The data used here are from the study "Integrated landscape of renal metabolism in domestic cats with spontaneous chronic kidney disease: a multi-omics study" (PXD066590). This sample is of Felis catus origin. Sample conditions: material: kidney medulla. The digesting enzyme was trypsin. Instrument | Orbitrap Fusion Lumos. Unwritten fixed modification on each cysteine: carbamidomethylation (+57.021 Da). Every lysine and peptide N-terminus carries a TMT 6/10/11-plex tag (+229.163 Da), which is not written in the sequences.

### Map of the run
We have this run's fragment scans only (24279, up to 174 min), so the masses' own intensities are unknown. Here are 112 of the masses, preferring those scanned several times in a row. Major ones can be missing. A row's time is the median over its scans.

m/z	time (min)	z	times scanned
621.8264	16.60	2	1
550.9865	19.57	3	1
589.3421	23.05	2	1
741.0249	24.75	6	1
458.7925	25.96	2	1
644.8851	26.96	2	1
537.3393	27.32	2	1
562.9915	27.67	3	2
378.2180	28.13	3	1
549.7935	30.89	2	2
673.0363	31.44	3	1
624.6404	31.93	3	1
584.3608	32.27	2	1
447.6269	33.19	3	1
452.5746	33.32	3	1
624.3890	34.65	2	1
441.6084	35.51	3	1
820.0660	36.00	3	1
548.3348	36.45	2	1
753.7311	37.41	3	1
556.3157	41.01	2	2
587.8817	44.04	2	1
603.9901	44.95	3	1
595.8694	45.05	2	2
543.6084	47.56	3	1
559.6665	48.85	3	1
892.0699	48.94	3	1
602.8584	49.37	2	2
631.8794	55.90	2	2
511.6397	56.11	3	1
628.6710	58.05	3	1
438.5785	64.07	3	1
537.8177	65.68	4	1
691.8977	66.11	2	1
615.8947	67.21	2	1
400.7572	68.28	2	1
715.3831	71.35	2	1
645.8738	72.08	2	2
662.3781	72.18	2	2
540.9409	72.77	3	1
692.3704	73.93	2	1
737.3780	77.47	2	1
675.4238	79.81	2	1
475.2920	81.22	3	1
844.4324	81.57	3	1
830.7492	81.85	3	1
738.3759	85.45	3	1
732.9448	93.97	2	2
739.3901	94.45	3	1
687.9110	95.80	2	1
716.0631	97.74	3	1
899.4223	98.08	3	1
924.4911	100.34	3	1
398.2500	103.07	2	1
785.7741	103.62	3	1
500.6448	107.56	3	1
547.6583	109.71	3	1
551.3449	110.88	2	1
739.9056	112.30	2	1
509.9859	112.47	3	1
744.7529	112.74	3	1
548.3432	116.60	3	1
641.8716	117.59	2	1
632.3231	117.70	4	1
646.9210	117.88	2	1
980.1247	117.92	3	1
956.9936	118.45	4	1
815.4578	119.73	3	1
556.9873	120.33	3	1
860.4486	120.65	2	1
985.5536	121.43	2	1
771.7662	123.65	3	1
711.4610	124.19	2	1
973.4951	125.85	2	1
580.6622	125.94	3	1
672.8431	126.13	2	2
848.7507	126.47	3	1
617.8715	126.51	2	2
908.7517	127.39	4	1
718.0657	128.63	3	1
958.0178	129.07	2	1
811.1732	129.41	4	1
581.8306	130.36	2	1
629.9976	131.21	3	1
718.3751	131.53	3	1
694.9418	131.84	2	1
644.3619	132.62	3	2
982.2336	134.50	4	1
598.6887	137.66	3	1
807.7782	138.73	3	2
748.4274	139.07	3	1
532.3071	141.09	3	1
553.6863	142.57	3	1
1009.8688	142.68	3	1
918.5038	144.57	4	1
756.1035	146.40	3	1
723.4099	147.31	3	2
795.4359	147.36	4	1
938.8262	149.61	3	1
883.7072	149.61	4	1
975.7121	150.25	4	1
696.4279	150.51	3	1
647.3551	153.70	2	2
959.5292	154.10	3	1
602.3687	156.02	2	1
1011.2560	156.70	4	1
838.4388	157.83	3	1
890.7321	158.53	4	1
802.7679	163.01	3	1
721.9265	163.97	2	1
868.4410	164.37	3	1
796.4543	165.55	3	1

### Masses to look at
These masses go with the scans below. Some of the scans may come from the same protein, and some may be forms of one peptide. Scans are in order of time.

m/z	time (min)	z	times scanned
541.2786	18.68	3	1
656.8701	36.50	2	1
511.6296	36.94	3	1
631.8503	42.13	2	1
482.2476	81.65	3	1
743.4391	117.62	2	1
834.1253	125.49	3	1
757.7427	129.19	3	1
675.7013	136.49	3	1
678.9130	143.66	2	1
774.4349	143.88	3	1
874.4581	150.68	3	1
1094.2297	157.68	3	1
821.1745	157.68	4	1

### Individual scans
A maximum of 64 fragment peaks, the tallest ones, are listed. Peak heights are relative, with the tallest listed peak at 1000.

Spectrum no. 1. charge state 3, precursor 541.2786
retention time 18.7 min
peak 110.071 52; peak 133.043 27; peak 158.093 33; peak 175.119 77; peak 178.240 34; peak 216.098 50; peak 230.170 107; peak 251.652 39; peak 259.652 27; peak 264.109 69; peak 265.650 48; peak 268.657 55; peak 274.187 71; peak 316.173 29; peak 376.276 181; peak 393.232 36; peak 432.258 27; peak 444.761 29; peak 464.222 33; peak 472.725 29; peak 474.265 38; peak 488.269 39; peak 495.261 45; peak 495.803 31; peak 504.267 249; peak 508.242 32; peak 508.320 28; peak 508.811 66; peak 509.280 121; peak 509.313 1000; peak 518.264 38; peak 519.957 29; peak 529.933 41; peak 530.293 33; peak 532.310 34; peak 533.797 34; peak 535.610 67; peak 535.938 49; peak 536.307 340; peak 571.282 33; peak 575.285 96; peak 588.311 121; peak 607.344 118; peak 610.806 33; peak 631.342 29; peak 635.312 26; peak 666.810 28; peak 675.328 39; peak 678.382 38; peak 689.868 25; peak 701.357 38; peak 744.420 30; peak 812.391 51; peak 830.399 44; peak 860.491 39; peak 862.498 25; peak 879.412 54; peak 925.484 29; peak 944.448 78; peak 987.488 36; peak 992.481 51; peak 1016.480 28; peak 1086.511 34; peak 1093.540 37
Fragment annotation: no ion series assigned
Putative peptide: not identified

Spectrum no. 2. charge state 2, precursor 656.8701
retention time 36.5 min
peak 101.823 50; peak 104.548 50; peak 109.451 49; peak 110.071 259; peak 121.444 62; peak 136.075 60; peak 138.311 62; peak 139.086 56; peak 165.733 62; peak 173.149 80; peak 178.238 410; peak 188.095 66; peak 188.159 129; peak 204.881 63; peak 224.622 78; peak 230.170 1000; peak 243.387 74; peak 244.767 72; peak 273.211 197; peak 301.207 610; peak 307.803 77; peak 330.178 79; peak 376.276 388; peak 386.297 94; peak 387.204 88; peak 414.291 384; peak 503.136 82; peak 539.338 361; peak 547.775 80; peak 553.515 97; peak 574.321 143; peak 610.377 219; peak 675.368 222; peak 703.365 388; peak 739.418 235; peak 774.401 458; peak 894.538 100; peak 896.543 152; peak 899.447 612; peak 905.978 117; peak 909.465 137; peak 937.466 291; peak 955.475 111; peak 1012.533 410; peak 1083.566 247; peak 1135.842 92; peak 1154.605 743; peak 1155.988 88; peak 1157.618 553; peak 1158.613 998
Fragment annotation: {"Imm-Y": 136.075, "intact tag": 230.170, "a1": 273.211, "b1": 301.207, "y1": 376.276, "a2": 386.297, "b2": 414.291, "y2": 539.338, "b3": 574.321, "y3": 610.377, "a4": 675.368, "b4": 703.365, "y4": 739.418, "b5": 774.401, "y5": 899.447, "a6": 909.465, "b6": 937.466, "y6": 1012.533}
Putative peptide: AICEAYK (firm)

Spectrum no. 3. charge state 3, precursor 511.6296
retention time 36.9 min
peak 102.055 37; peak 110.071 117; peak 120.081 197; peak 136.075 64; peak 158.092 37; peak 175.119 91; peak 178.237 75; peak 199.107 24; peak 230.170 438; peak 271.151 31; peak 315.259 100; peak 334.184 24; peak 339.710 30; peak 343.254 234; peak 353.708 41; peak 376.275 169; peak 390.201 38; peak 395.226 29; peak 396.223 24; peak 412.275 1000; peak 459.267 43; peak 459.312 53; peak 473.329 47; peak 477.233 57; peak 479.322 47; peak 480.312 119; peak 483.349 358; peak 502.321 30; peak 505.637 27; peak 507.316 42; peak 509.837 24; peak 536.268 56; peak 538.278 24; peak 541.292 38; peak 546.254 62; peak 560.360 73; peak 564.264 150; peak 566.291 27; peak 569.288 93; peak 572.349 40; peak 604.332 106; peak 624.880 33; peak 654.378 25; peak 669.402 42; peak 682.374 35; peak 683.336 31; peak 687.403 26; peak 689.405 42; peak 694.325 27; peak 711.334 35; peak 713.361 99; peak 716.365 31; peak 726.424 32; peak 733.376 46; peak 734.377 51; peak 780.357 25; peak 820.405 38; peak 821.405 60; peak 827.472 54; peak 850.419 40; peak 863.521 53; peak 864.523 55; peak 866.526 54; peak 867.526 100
Fragment annotation: {"Imm-E": 102.055, "Imm-H": 110.071, "y1-NH3": 158.092, "y1": 175.119, "intact tag": 230.170, "a1": 315.259, "b1": 343.254, "b4++": 353.708, "b5-H2O++": 395.226, "y5": 459.267, "b2": 480.312, "y6": 572.349, "y7": 669.402, "y8": 726.424, "y9": 827.472}
Putative peptide: IHPETGPLGGGIR (firm)

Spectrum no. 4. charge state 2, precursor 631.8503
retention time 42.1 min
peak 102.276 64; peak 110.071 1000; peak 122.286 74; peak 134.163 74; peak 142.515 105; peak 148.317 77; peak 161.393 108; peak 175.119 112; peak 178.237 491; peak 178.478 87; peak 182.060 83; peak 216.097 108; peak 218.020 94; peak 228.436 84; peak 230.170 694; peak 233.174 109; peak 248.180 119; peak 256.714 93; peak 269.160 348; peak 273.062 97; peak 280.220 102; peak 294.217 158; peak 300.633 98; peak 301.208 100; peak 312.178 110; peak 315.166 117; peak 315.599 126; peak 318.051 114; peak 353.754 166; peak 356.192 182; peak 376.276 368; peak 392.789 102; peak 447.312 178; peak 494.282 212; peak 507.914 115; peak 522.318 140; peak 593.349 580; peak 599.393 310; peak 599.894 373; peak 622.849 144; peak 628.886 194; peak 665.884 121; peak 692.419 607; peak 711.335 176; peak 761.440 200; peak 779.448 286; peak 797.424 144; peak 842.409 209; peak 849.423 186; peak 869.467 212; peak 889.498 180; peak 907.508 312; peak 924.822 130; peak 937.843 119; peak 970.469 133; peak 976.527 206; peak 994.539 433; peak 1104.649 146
Fragment annotation: {"Imm-H": 110.071, "intact tag": 230.170, "y2": 269.160, "internal-VSQ": 315.166, "y3": 356.192, "b2": 494.282, "b3": 593.349, "prec-H2O++": 622.849, "b4": 692.419, "b5-H2O": 761.440, "b5": 779.448, "b6-H2O": 889.498, "b6": 907.508, "b7-H2O": 976.527, "b7": 994.539}
Putative peptide: TYVVSQSHL (firm)

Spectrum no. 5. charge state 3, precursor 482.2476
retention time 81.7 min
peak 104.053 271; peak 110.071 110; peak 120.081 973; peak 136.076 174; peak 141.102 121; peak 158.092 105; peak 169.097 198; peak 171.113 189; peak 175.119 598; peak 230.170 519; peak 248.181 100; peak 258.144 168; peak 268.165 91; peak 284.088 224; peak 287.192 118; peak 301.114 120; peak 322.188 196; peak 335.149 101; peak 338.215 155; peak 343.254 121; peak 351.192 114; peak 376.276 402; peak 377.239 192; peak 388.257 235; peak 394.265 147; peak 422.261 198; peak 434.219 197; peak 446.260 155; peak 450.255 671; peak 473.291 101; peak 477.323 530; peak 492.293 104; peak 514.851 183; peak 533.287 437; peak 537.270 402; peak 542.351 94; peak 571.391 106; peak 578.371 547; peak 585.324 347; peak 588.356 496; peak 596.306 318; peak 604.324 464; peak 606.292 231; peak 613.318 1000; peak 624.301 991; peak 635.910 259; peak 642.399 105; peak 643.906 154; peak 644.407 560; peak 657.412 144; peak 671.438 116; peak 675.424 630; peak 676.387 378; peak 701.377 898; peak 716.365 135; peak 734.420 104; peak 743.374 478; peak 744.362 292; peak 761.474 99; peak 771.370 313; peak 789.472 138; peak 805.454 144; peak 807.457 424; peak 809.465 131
Fragment annotation: {"Imm-M": 104.053, "Imm-Y": 136.076, "y1-NH3": 158.092, "y1": 175.119, "intact tag": 230.170, "internal-PAV": 268.165, "b1": 287.192, "y2": 335.149, "y6++": 351.192, "a2": 422.261, "y3": 434.219, "b2": 450.255, "y4": 533.287, "a3": 585.324, "y5": 604.324, "b3": 613.318, "y6": 701.377, "a4": 716.365, "b4": 744.362}
Putative peptide: GYYMPAVVCR (firm)

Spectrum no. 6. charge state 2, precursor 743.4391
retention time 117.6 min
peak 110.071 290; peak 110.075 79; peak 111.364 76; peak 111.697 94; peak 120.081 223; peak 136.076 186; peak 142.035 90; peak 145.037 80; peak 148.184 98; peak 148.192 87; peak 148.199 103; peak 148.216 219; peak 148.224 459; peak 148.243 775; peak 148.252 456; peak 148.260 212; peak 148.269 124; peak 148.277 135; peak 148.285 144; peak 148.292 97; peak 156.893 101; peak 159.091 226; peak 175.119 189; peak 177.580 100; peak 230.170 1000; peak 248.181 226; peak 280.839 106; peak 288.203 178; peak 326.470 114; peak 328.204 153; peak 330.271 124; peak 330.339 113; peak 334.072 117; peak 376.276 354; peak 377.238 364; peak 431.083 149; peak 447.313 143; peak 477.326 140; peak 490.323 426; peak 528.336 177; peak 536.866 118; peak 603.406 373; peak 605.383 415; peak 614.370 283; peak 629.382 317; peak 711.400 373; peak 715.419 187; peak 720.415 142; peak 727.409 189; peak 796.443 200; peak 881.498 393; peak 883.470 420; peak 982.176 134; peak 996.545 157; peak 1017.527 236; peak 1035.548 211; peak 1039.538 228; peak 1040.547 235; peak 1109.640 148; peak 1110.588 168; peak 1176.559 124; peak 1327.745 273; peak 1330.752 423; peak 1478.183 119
Fragment annotation: {"Imm-F": 120.081, "Imm-Y": 136.076, "intact tag": 230.170, "y1": 376.276, "b1": 377.238, "y2": 477.326, "b2": 490.323, "b3": 603.406, "y3": 605.383, "y4": 720.415, "b5": 881.498, "y5": 883.470, "y6": 996.545, "y7": 1109.640}
Putative peptide: FLLYDQTK (firm)

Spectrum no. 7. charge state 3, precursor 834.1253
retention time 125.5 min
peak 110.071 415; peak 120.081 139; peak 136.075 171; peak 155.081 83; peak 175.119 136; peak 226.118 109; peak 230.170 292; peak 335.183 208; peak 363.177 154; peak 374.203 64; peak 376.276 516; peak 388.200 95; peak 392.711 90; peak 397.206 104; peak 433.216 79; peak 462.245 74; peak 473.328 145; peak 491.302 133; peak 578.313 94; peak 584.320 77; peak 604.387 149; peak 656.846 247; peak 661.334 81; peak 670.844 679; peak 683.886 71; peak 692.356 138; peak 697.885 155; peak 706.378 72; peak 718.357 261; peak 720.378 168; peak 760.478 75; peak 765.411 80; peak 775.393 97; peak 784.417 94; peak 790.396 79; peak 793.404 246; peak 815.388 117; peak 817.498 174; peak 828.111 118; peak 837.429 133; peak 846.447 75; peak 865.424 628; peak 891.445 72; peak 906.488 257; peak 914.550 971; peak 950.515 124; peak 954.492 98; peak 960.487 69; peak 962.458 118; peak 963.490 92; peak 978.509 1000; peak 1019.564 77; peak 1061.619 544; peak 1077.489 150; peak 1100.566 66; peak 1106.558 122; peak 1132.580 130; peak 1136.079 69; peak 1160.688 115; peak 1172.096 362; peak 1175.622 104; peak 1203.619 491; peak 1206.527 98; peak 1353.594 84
Fragment annotation: {"Imm-H": 110.071, "Imm-F": 120.081, "internal-PG": 155.081, "internal-PGA": 226.118, "intact tag": 230.170, "internal-PGAH": 363.177, "y1": 376.276, "internal-PGAHV": 462.245, "y2": 491.302, "y3": 604.387, "b4": 661.334, "b11++": 670.844, "b5": 718.357, "b12++": 720.378, "y5": 760.478, "y6": 817.498, "a6": 837.429, "b6": 865.424, "y7": 914.550, "a7": 950.515, "b7": 978.509, "y8": 1061.619, "b9": 1132.580, "y9": 1160.688, "a10": 1175.622, "b10": 1203.619}
Putative peptide: SESQGFLPGAHVFPGGVLDK (firm)

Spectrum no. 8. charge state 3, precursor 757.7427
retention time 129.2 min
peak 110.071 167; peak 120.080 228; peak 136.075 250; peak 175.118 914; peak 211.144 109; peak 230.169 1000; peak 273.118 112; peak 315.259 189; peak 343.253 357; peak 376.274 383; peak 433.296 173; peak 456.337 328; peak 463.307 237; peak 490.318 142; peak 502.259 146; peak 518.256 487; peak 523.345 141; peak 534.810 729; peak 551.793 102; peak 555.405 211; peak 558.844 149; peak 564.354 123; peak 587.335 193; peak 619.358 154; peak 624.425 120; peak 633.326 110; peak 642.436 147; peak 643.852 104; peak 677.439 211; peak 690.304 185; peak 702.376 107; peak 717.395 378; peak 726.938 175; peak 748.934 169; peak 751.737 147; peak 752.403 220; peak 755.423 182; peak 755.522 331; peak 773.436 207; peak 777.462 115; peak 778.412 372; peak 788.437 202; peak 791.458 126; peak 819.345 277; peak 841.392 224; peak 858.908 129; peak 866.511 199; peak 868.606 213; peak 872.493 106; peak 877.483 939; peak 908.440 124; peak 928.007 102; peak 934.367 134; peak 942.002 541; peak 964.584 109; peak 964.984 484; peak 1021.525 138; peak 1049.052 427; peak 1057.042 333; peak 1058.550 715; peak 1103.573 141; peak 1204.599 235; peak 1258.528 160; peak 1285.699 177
Fragment annotation: {"y1": 175.118, "intact tag": 230.169, "y2-NH3": 273.118, "a1": 315.259, "b1": 343.253, "b2": 456.337, "y4": 518.256, "b3": 555.405, "b4-H2O": 624.425, "b4": 642.436, "y6": 690.304, "b11++": 726.938, "prec-H2O+++": 751.737, "b5": 755.522, "b12++": 791.458, "y7": 819.345, "y15++": 858.908, "b6": 868.606, "b14++": 877.483, "y16++": 908.440, "y8": 934.367, "b15++": 942.002, "y17++": 964.984, "b17++": 1049.052, "y11-NH3": 1258.528}
Putative peptide: ILVSLLQANRDEGDEVDR (firm)
Probable co-eluting peptide: GTITDAPGFDPLRDAEVLR (3+, m/z 758.08): y6 702.376, b5 717.395, b6 788.437, b10 1204.599

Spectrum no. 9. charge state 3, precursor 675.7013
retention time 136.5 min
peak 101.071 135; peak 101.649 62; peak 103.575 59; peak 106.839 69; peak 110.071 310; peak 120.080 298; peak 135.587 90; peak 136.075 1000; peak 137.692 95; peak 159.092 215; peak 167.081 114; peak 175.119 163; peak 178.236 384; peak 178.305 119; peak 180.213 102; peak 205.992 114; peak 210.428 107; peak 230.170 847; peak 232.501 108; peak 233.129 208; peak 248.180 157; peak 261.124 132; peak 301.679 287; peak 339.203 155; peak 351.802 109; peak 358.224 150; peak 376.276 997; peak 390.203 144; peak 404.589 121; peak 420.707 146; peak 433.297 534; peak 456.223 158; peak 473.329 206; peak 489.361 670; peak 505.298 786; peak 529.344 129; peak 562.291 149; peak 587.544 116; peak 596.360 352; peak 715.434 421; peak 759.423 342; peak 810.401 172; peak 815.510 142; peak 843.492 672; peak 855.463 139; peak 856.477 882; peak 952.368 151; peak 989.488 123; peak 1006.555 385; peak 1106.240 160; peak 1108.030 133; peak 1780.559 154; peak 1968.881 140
Fragment annotation: {"Imm-Q": 101.071, "Imm-F": 120.080, "Imm-Y": 136.075, "intact tag": 230.170, "internal-YP-CO": 233.129, "internal-YP": 261.124, "internal-PLQ": 339.203, "y1": 376.276, "y2": 433.297, "b3": 505.298, "y3": 596.360, "b5": 715.434, "y4": 759.423, "b6": 843.492, "y5": 856.477, "b7": 1006.555}
Putative peptide: AGFPLQYYPYYGK (firm)

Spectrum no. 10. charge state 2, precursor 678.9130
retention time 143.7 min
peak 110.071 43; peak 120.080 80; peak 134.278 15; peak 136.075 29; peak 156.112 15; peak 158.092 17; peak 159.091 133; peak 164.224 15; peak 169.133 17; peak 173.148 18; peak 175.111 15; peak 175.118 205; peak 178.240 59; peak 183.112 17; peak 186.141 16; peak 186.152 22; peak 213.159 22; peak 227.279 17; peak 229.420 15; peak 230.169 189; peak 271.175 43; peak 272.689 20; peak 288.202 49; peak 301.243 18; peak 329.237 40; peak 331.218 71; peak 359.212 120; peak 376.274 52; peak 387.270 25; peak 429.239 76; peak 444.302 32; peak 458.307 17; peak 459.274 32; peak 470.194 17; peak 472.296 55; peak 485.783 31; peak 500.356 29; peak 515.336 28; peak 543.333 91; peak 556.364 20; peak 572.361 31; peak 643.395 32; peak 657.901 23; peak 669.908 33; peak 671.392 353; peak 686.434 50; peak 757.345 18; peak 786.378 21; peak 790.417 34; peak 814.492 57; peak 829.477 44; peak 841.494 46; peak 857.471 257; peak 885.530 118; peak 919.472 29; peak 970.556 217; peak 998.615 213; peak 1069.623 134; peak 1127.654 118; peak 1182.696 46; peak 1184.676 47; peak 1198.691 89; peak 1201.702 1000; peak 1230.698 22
Fragment annotation: {"y1-NH3": 158.092, "y1": 175.118, "intact tag": 230.169, "y2-NH3": 271.175, "y2": 288.202, "b1": 331.218, "y3": 387.270, "b2": 444.302, "y4": 458.307, "b3": 515.336, "b4": 643.395, "prec-H2O++": 669.908, "b7": 970.556, "b8": 1069.623, "b9": 1182.696}
Putative peptide: TLAQQQAVIR (good)

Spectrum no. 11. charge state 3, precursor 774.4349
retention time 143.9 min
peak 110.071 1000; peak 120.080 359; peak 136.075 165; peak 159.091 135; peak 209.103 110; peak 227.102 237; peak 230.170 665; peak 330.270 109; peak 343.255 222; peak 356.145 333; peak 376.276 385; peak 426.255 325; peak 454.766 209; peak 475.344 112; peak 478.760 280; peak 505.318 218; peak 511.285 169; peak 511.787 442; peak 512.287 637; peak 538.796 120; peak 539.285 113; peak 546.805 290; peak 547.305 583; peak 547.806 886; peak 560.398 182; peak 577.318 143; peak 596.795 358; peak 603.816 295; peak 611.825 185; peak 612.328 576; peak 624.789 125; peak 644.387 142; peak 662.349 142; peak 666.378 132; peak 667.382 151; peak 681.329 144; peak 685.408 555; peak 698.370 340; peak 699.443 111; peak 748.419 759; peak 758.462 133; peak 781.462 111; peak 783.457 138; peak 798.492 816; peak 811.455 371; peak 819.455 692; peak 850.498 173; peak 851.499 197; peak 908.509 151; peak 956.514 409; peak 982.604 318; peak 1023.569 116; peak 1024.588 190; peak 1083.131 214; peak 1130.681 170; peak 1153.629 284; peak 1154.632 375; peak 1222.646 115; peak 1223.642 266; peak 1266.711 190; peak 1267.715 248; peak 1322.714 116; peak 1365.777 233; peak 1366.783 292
Fragment annotation: {"Imm-H": 110.071, "Imm-W": 159.091, "intact tag": 230.170, "b1": 343.255, "internal-PEE": 356.145, "y1": 376.276, "y6++": 478.760, "y2": 505.318, "b4": 685.408, "y4": 748.419, "b5-NH3": 781.462, "b5": 798.492, "y5": 819.455, "y6": 956.514, "b7": 1024.588, "b8": 1153.629, "b8 isotope": 1154.632, "b9": 1266.711, "b9 isotope": 1267.715, "b10": 1365.777, "b10 isotope": 1366.783}
Putative peptide: LVQDLPEELVHAGWEK (firm)

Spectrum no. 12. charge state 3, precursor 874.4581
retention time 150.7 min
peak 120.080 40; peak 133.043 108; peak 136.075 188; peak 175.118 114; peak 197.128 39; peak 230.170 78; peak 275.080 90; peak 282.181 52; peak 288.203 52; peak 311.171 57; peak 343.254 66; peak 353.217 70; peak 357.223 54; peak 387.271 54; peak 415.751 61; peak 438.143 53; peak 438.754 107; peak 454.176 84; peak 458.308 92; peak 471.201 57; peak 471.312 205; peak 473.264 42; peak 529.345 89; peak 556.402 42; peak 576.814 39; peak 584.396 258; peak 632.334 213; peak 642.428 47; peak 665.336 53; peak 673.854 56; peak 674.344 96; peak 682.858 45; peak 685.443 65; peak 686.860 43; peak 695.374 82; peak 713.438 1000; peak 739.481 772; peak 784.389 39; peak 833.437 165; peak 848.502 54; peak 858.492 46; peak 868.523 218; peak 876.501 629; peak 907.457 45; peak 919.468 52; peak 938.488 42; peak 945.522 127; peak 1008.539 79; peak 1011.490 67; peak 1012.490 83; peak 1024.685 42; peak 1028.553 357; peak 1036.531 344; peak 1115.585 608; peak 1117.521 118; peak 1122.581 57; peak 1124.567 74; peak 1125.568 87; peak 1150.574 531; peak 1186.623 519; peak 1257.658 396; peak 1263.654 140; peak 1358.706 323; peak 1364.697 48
Fragment annotation: {"Imm-C(cam)": 133.043, "Imm-Y": 136.075, "y1": 175.118, "intact tag": 230.170, "internal-CN": 275.080, "internal-PLA": 282.181, "y2": 288.203, "b1": 343.254, "internal-PLAA": 353.217, "y3": 387.271, "internal-YCN": 438.143, "y4": 458.308, "b2": 471.312, "y5": 529.345, "a3": 556.402, "b3": 584.396, "y6": 642.428, "a4": 685.443, "b4": 713.438, "y7": 739.481, "a5": 848.502, "b5-H2O": 858.492, "y8": 868.523, "b5": 876.501, "a6": 1008.539, "y9": 1028.553, "b6": 1036.531, "y10": 1115.585, "a7": 1122.581, "b7": 1150.574, "y11": 1186.623, "y12": 1257.658, "b8": 1263.654, "y13": 1358.706, "b9": 1364.697}
Putative peptide: LQLEYCNLTAASCEPLAAVLR (firm)

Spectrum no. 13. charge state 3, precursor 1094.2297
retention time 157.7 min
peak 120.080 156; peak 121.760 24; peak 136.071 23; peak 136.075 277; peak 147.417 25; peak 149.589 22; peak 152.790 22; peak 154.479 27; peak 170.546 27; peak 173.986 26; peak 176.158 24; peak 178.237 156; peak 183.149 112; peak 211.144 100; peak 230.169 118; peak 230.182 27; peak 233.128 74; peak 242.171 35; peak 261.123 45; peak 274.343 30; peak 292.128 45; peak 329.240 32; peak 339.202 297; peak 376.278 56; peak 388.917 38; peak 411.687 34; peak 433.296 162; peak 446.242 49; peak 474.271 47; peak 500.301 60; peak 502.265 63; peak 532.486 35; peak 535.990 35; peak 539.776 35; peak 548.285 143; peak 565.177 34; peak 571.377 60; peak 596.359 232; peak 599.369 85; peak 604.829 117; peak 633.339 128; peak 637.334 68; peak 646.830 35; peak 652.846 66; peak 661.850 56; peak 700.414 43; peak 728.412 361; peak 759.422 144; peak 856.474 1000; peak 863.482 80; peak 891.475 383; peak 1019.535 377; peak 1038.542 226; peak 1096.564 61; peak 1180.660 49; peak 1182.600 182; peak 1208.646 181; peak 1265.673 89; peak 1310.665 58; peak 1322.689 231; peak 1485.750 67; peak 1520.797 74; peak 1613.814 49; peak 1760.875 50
Against scan 9, the neutral mass is about 1255.59 Da heavier. The peaks in common include that scan's y1, y2, y3, y4 and y5. Moved by the same mass: scan 9's b3 to 1760.875 (b15 here).
Fragment annotation: {"Imm-F": 120.080, "Imm-Y": 136.075, "internal-PL-CO": 183.149, "internal-PL": 211.144, "intact tag": 230.169, "internal-YP-CO": 233.128, "internal-YP": 261.123, "internal-QY": 292.128, "b1": 329.240, "internal-PLQ": 339.202, "y1": 376.278, "y2": 433.296, "b3": 500.301, "internal-PLQY": 502.265, "a4": 571.377, "y3": 596.359, "b4": 599.369, "a5": 700.414, "b5": 728.412, "y4": 759.422, "y5": 856.474, "a6": 863.482, "b6": 891.475, "y6": 1019.535, "b7": 1038.542, "a9": 1180.660, "y7": 1182.600, "b9": 1208.646, "b10": 1265.673, "y8": 1310.665, "b11": 1322.689, "b12": 1485.750, "y10": 1520.797, "b14": 1613.814, "b15": 1760.875}
Putative peptide: VGNVEYFGLGGYAGFPLQYYPYYGK (firm)

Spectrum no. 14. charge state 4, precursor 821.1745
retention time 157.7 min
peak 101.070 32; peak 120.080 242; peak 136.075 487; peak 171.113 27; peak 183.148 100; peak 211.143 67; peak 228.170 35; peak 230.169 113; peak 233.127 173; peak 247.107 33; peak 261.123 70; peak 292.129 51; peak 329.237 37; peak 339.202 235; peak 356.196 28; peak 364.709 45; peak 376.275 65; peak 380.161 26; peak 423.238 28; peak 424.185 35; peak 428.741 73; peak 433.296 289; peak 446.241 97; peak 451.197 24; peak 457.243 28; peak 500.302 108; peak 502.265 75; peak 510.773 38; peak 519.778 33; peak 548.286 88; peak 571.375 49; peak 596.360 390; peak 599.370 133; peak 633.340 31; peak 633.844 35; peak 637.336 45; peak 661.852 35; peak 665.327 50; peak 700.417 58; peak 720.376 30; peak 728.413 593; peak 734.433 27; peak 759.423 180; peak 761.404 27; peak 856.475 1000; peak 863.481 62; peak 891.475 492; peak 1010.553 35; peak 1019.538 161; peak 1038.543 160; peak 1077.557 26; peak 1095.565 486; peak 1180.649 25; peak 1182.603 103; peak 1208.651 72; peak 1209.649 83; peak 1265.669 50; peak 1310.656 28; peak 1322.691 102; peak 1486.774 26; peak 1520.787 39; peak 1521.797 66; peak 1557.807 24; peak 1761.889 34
Fragment annotation: {"Imm-Q": 101.070, "Imm-F": 120.080, "Imm-Y": 136.075, "internal-GL": 171.113, "internal-PL-CO": 183.148, "internal-PL": 211.143, "intact tag": 230.169, "internal-YP-CO": 233.127, "internal-YP": 261.123, "internal-QY": 292.129, "b1": 329.237, "internal-PLQ": 339.202, "y1": 376.275, "internal-YYP": 424.185, "y5++": 428.741, "y2": 433.296, "b3": 500.302, "internal-PLQY": 502.265, "a4": 571.375, "y3": 596.360, "b4": 599.370, "internal-PLQYY": 665.327, "a5": 700.417, "b5": 728.413, "y4": 759.423, "y5": 856.475, "a6": 863.481, "b6": 891.475, "a7": 1010.553, "y6": 1019.538, "b7": 1038.543, "b8-H2O": 1077.557, "b8": 1095.565, "a9": 1180.649, "y7": 1182.603, "b9": 1208.651, "b9 isotope": 1209.649, "b10": 1265.669, "y8": 1310.656, "b11": 1322.691, "y10": 1520.787, "y10 isotope": 1521.797}
Putative peptide: VGNVEYFGLGGYAGFPLQYYPYYGK isolated at M+1 (firm)

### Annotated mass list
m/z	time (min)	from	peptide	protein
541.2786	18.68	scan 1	not assigned	-
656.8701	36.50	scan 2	AICEAYK	ANXA6
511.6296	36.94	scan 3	IHPETGPLGGGIR	UBA7
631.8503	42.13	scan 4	TYVVSQSHL	NUDT19
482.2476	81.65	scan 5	GYYMPAVVCR	SPP2
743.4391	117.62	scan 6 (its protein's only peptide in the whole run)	FLLYDQTK	POLDIP2 (rests on one peptide)
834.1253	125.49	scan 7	SESQGFLPGAHVFPGGVLDK	NUDT19
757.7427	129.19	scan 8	ILVSLLQANRDEGDEVDR	ANXA13
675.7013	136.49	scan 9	AGFPLQYYPYYGK	ATP1B1
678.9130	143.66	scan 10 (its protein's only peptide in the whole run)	TLAQQQAVIR	OLFML2A (rests on one peptide)
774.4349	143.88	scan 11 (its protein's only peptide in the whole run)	LVQDLPEELVHAGWEK	PCIF1 (rests on one peptide)
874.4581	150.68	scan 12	LQLEYCNLTAASCEPLAAVLR	RNH1
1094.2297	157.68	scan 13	VGNVEYFGLGGYAGFPLQYYPYYGK	ATP1B1
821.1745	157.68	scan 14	VGNVEYFGLGGYAGFPLQYYPYYGK isolated at M+1	ATP1B1

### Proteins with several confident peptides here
- Scans 4 and 7: 2 peptides of Acyl-coenzyme A diphosphatase NUDT19 (NUDT19, A0ABI7W7I0). These scans cover residues 47-66 and 360-368 of its 368 residues.
- Scans 9, 13 and 14: 2 peptides of Sodium/potassium-transporting ATPase subunit beta (ATP1B1, A0ABI7W9M3). These scans cover residues 224-248 of its 303 residues.